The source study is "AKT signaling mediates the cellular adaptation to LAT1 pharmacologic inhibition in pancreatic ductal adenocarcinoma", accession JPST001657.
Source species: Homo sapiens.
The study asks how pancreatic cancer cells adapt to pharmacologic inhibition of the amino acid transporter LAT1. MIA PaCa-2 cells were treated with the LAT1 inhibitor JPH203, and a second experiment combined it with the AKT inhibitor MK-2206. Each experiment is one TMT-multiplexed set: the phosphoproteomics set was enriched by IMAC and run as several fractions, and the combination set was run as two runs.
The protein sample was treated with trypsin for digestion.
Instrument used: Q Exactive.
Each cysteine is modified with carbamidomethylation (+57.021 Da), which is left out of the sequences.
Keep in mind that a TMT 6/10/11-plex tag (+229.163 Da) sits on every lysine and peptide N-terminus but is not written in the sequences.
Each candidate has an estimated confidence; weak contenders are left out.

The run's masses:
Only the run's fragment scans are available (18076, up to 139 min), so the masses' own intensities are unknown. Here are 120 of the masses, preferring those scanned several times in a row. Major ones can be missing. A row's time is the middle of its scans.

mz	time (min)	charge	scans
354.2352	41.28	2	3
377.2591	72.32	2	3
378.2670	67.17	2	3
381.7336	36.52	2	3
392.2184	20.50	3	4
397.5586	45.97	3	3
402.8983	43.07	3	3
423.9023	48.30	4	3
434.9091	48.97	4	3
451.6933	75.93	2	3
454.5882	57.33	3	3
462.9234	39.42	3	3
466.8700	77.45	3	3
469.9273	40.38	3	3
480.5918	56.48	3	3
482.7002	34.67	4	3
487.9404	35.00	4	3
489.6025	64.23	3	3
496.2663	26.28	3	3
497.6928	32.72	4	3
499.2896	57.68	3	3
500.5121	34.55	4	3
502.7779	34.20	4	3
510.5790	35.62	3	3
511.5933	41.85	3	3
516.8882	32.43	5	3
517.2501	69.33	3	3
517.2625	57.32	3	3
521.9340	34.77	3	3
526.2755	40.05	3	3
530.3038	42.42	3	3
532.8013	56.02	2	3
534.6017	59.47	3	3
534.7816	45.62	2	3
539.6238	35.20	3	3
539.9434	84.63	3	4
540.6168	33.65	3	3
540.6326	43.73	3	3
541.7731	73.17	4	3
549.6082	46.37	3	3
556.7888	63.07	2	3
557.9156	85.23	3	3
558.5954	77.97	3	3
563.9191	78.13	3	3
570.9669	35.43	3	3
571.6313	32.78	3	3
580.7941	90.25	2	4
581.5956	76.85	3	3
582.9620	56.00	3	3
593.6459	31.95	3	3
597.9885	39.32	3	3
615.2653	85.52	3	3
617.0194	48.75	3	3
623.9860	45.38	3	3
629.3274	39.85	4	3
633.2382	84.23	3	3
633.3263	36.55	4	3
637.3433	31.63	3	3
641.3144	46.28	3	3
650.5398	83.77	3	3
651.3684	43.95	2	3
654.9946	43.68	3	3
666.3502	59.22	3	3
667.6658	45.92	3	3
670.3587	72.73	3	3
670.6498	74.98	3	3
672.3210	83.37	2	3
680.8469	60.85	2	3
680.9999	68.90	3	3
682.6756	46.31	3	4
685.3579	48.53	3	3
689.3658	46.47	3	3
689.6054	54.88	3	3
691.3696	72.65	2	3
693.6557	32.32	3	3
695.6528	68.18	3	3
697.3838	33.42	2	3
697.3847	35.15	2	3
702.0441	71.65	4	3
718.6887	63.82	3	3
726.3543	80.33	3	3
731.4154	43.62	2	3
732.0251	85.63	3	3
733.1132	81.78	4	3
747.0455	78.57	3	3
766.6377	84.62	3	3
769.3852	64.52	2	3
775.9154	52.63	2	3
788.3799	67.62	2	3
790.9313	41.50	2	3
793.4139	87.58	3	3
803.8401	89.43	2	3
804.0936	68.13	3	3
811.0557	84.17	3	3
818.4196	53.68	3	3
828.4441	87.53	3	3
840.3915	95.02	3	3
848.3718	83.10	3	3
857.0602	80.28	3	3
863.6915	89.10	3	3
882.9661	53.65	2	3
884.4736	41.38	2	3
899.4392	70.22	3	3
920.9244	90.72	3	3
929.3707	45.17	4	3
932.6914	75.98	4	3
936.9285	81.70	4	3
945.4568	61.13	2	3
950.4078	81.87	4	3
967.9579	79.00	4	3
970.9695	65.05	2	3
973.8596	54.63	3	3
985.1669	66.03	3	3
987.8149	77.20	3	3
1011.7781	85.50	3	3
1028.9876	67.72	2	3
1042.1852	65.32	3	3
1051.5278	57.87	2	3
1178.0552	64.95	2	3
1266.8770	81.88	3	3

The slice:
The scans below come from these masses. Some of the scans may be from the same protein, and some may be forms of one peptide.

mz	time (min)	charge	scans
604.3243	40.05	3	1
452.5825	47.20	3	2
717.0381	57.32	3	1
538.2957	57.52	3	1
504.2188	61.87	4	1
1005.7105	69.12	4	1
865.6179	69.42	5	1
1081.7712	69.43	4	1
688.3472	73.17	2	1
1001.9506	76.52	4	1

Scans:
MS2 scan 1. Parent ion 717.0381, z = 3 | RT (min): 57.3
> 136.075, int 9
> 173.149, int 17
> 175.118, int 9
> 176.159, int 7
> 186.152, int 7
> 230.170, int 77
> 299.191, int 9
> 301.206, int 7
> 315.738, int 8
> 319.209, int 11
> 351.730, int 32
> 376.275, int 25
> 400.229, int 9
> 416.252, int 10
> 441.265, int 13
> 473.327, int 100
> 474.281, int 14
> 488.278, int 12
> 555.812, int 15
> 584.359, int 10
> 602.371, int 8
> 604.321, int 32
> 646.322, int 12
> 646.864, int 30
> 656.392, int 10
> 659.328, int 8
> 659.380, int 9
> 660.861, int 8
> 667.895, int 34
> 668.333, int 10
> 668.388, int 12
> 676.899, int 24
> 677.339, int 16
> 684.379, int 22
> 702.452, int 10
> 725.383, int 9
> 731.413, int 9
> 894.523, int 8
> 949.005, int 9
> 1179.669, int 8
Peak labels: 376.28 is y1 +K, 473.33 is y2 +P, 602.37 is y3 +E, 731.41 is y4 +E, 702.45 is b2 +KD, 351.73 is b2^2, 416.25 is b3^2 +E, 488.28 is b5^2 +GS, 584.36 is y3-18, 604.32 is b7-98^2, 660.86 is b8-98^2, 725.38 is b9-98^2, 684.38 is precursor-98^3, 136.08 is immonium Y, 230.17 is whole tag
Peptide matches:
#1 KDEGSYS(ph)LEEPK [fairly high]
Protein: Syndecan-1 (SDC1, P18827)

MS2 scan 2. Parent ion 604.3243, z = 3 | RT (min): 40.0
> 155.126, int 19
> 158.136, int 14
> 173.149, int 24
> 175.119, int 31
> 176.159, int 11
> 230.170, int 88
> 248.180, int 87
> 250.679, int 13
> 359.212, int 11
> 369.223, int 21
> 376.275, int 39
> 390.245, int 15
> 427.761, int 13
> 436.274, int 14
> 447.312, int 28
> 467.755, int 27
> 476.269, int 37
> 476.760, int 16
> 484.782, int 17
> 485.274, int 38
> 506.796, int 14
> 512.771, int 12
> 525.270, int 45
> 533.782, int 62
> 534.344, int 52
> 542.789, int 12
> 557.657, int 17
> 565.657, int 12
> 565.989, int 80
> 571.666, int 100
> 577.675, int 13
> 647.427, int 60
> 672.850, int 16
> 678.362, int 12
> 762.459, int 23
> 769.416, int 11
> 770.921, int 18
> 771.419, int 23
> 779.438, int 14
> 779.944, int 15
Peak labels: 376.28 is y1 +K, 447.31 is y2 +A, 534.34 is y3 +S, 647.43 is y4 +L, 762.46 is y5 +D, 467.76 is y7^2 +GD, 390.25 is b5-98^2, 476.27 is b7-98^2, 533.78 is b8-98^2, 571.67 is precursor-98^3, 230.17 is whole tag
Peptide matches:
#1 RRPAS(ph)GDDLSAK [high]
Protein: DCN1-like protein 4 (DCUN1D4, Q92564)

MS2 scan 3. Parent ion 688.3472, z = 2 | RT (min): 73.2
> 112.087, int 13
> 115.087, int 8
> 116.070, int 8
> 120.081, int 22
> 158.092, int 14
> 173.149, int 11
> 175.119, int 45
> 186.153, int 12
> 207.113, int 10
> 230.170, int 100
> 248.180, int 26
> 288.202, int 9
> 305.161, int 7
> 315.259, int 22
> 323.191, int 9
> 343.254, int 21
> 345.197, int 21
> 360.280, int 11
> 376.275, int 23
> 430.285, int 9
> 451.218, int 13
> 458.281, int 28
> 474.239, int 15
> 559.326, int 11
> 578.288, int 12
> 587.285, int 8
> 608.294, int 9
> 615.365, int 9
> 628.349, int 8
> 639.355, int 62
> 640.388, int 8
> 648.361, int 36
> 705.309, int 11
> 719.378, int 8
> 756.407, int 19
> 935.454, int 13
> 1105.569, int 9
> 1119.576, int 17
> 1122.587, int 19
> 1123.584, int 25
Peak labels: 175.12 is y1 +R, 343.25 is b1 +L, 430.29 is b2 +S, 559.33 is b3 +E, 158.09 is y1-17, 305.16 is y2-17, 719.38 is y6-98, 935.45 is y8-98, 628.35 is b4-98, 756.41 is b5-98, 315.26 is a1, 639.36 is precursor-98^2, 112.09 is immonium R-17, 120.08 is immonium F, 230.17 is whole tag
Peptide matches:
#1 LSES(ph)QLSFR [fairly high]
#2 LSESQLS(ph)FR [very low]
These differ only in where the modification sits.
Protein: RNA-binding protein 14 (RBM14, Q96PK6)

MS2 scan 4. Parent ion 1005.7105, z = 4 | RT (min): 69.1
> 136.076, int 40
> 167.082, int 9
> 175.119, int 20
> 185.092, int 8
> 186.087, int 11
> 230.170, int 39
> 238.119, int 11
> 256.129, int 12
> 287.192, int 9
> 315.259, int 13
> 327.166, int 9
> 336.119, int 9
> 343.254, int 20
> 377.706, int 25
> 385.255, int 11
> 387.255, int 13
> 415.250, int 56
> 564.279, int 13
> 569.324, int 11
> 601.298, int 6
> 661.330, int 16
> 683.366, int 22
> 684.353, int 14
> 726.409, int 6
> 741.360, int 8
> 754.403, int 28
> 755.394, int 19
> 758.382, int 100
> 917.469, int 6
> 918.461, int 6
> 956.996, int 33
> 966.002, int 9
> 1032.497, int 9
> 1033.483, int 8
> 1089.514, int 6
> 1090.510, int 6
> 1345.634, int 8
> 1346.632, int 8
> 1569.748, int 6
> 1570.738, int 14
Peak labels: 175.12 is y1 +R, 564.28 is y4 +PYE, 661.33 is y5 +P, 758.38 is y6 +P, 287.19 is b1 +G, 415.25 is b2 +Q, 569.32 is b4 +PG, 683.37 is b5 +N, 754.40 is b6 +A, 917.47 is b7 +Y, 1032.50 is b8 +D, 1089.51 is b9 +G, 1345.63 is b12 +AGQ, 741.36 is y6-17, 387.26 is a2, 726.41 is a6, 167.08 is internal-PS-18, 185.09 is internal-PS, 186.09 is internal-NA, 238.12 is internal-PSA-18, 256.13 is internal-PSA, 327.17 is internal-PSAA, 336.12 is internal-YDG, 136.08 is immonium Y, 230.17 is whole tag, 1090.51 is b9 M+1, 1346.63 is b12 M+1
Peptide matches:
#1 GQPGNAYDGAGQPSAAYLSM(ox)SQGAVANANST(ph)PPPYER [low]
#2 GQPGNAYDGAGQPSAAYLSM(ox)SQGAVANANS(ph)TPPPYER [very low]
#3 GQPGNAYDGAGQPS(ph)AAYLSM(ox)SQGAVANANSTPPPYER [very low]
#4 GQPGNAYDGAGQPSAAYLSM(ox)S(ph)QGAVANANSTPPPYER [very low]
These differ only in where the modification sits.
Protein: RNA-binding protein 14 (RBM14, Q96PK6), if the peptide is right

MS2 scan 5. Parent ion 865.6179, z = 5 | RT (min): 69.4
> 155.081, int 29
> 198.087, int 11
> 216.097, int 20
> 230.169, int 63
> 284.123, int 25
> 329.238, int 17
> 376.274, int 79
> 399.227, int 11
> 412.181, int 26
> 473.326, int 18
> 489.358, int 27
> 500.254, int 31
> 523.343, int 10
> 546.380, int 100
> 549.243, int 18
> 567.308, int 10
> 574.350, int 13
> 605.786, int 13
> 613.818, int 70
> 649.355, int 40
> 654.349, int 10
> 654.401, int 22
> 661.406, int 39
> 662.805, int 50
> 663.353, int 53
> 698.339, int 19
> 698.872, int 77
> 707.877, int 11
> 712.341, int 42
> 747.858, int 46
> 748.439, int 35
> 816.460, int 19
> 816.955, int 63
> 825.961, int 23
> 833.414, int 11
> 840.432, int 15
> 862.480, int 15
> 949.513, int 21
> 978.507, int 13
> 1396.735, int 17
Peak labels: 376.27 is y1 +K, 489.36 is y2 +L, 546.38 is y3 +G, 661.41 is y4 +N(deam), 748.44 is y5 +S, 862.48 is y6 +N, 949.51 is y7 +S, 574.35 is b3 +STR, 549.24 is b8^2, 605.79 is b9^2 +I, 662.81 is b10^2 +N, 712.34 is b11^2 +V, 747.86 is b12^2 +A, 399.23 is b6-98^2, 500.25 is b8-98^2, 613.82 is b10-98^2, 663.35 is b11-98^2, 1396.74 is b12-98, 698.87 is b12-98^2, 840.43 is b15-98^2, 155.08 is internal-PG, 198.09 is internal-TN-18, 216.10 is internal-TN, 284.12 is internal-PGE, 412.18 is internal-PGEQ, 230.17 is whole tag
Peptide matches:
#1 STRPGS(ph)SDINVAPGEQGPDQEETNTLVANTSNSN(deam)GLK [fairly high]
Protein: Proton-coupled zinc antiporter SLC30A1 (SLC30A1, Q9Y6M5)

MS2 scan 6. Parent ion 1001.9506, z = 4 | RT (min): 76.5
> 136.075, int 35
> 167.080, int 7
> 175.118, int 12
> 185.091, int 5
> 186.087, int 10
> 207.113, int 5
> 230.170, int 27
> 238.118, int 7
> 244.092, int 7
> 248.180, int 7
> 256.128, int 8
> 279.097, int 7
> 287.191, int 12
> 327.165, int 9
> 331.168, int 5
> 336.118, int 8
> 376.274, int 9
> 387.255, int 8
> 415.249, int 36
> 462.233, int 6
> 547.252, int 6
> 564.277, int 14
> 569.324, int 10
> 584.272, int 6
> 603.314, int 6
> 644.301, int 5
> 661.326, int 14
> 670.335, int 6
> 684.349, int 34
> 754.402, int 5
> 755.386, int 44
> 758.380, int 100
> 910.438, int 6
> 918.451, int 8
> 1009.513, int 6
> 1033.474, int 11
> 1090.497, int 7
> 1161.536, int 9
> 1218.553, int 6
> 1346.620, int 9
Peak labels: 175.12 is y1 +R, 564.28 is y4 +PYE, 661.33 is y5 +P, 331.17 is y5^2, 758.38 is y6 +P, 287.19 is b1 +G, 415.25 is b2 +Q, 569.32 is b4 +PG, 684.35 is b5 +N(deam), 755.39 is b6 +A, 547.25 is y4-17, 644.30 is y5-17, 387.26 is a2, 167.08 is internal-PS-18, 185.09 is internal-PS, 186.09 is internal-GQ, 238.12 is internal-PSA-18, 244.09 is internal-GN(deam)A, 256.13 is internal-PSA, 327.17 is internal-PSAA, 584.27 is internal-PPPYE, 603.31 is internal-PSAAYL, 136.08 is immonium Y, 230.17 is whole tag
Peptide matches:
#1 GQPGN(deam)AY(ph)DGAGQPSAAYLSMSQGAVANANSTPPPYER [fairly high]
Protein: RNA-binding protein 14 (RBM14, Q96PK6)

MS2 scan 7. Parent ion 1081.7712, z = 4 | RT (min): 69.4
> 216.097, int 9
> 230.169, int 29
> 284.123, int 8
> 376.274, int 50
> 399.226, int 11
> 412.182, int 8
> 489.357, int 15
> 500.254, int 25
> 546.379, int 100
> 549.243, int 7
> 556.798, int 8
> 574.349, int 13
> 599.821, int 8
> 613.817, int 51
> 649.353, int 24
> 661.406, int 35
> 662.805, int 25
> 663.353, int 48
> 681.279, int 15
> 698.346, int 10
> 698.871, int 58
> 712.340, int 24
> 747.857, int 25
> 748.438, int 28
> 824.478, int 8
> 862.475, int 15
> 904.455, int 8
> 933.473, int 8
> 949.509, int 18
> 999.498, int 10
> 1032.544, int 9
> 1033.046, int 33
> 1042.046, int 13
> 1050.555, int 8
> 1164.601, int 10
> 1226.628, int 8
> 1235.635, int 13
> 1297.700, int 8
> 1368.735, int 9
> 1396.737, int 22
The same neutral mass as scan 5, at another charge and at about the same time. Shared peaks include that scan's b12^2, y1, y2, y3, y4, y5, y6 and y7.
Peak labels: 376.27 is y1 +K, 489.36 is y2 +L, 546.38 is y3 +G, 661.41 is y4 +N(deam), 748.44 is y5 +S, 862.48 is y6 +N, 949.51 is y7 +S, 1050.56 is y8 +T, 1164.60 is y9 +N, 1235.64 is y10 +A, 574.35 is b3 +STR, 549.24 is b8^2, 662.81 is b10^2 +IN, 712.34 is b11^2 +V, 747.86 is b12^2 +A, 1032.54 is y8-18, 399.23 is b6-98^2, 999.50 is b8-98, 500.25 is b8-98^2, 556.80 is b9-98^2, 1226.63 is b10-98, 613.82 is b10-98^2, 663.35 is b11-98^2, 1396.74 is b12-98, 698.87 is b12-98^2, 904.46 is b16-98^2, 216.10 is internal-TN, 284.12 is internal-PGE, 412.18 is internal-PGEQ, 230.17 is whole tag
Peptide matches:
#1 STRPGS(ph)SDINVAPGEQGPDQEETNTLVANTSNSN(deam)GLK [fairly high]
Protein: Proton-coupled zinc antiporter SLC30A1 (SLC30A1, Q9Y6M5)

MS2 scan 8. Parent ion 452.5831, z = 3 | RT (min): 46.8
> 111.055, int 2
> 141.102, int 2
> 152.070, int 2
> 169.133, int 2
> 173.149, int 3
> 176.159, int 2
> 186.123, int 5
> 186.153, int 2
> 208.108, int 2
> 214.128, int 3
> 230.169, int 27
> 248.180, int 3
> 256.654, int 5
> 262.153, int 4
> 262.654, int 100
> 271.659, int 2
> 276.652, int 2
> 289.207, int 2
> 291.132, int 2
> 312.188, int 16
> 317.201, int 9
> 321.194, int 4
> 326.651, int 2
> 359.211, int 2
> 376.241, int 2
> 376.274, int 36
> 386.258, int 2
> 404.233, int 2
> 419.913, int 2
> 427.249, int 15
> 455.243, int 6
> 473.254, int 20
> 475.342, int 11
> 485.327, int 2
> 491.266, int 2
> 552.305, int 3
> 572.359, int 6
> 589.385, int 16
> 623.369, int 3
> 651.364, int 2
Peak labels: 376.27 is y1 +K, 475.34 is y2 +V, 589.39 is y3 +N, 317.20 is b1 +S, 404.23 is b2 +S, 572.36 is y3-17, 473.25 is b3-98, 289.21 is a1, 376.24 is a2, 230.17 is whole tag
Peptide matches:
#1 SSS(ph)PVNVK [high]
Protein: Heterogeneous nuclear ribonucleoprotein U (HNRNPU, Q00839)

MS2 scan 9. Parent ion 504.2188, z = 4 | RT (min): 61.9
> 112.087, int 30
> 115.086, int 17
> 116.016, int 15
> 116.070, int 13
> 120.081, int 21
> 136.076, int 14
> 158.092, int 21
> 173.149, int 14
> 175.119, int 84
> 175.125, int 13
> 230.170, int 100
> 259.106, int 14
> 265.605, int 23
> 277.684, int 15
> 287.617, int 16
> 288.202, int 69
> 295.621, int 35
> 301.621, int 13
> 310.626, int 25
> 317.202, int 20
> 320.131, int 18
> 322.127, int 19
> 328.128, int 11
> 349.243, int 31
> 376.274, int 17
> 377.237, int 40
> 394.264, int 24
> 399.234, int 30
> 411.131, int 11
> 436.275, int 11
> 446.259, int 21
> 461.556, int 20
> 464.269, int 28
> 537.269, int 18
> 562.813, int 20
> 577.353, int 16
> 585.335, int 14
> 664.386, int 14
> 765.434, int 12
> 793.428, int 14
Peak labels: -
Peptide matches: not identified

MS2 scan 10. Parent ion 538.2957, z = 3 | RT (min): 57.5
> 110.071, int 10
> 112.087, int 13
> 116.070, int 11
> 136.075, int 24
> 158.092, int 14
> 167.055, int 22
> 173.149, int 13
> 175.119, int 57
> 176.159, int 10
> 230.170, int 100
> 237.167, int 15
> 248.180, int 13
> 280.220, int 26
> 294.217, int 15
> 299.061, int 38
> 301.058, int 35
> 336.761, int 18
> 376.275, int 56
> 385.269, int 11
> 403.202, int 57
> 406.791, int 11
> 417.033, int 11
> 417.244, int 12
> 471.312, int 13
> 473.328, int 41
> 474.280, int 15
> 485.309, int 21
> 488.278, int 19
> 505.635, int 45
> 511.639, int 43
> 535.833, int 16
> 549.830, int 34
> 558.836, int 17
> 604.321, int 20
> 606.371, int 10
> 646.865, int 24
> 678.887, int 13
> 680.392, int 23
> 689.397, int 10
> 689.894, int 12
Peak labels: 175.12 is y1 +R, 417.24 is y3 +LE, 294.22 is b1^2 +K, 158.09 is y1-17, 385.27 is b3-98^2, 485.31 is b5-98^2, 549.83 is b6-98^2, 606.37 is b7-98^2, 505.64 is precursor-98^3, 112.09 is immonium R-17, 230.17 is whole tag
Peptide matches:
#1 KLS(ph)AEELER [high]
Protein: Pre-mRNA-splicing factor CWC25 homolog (CWC25, Q9NXE8)

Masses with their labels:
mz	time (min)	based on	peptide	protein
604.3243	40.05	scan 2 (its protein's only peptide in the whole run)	RRPAS(ph)GDDLSAK	DCUN1D4 (rests on one peptide)
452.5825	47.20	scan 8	SSS(ph)PVNVK	HNRNPU
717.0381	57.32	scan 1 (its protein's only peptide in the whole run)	KDEGSYS(ph)LEEPK	SDC1 (rests on one peptide)
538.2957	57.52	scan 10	KLS(ph)AEELER	CWC25
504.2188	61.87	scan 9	unlabelled	-
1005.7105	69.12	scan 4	GQPGNAYDGAGQPSAAYLSM(ox)SQGAVANANST(ph)PPPYER (only a guess)	RBM14, if the peptide is right
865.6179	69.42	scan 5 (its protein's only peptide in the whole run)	STRPGS(ph)SDINVAPGEQGPDQEETNTLVANTSNSN(deam)GLK	SLC30A1 (rests on one peptide)
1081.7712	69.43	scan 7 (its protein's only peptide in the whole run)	STRPGS(ph)SDINVAPGEQGPDQEETNTLVANTSNSN(deam)GLK	SLC30A1 (rests on one peptide)
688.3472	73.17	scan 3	LSES(ph)QLSFR (site uncertain)	RBM14
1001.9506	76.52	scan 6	GQPGN(deam)AY(ph)DGAGQPSAAYLSMSQGAVANANSTPPPYER	RBM14

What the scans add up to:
- Scans 3 and 6: 2 peptides of RNA-binding protein 14 (RBM14, Q96PK6). These scans cover residues 542-578 and 617-625 of its 669 residues. Scan 4 may belong here too.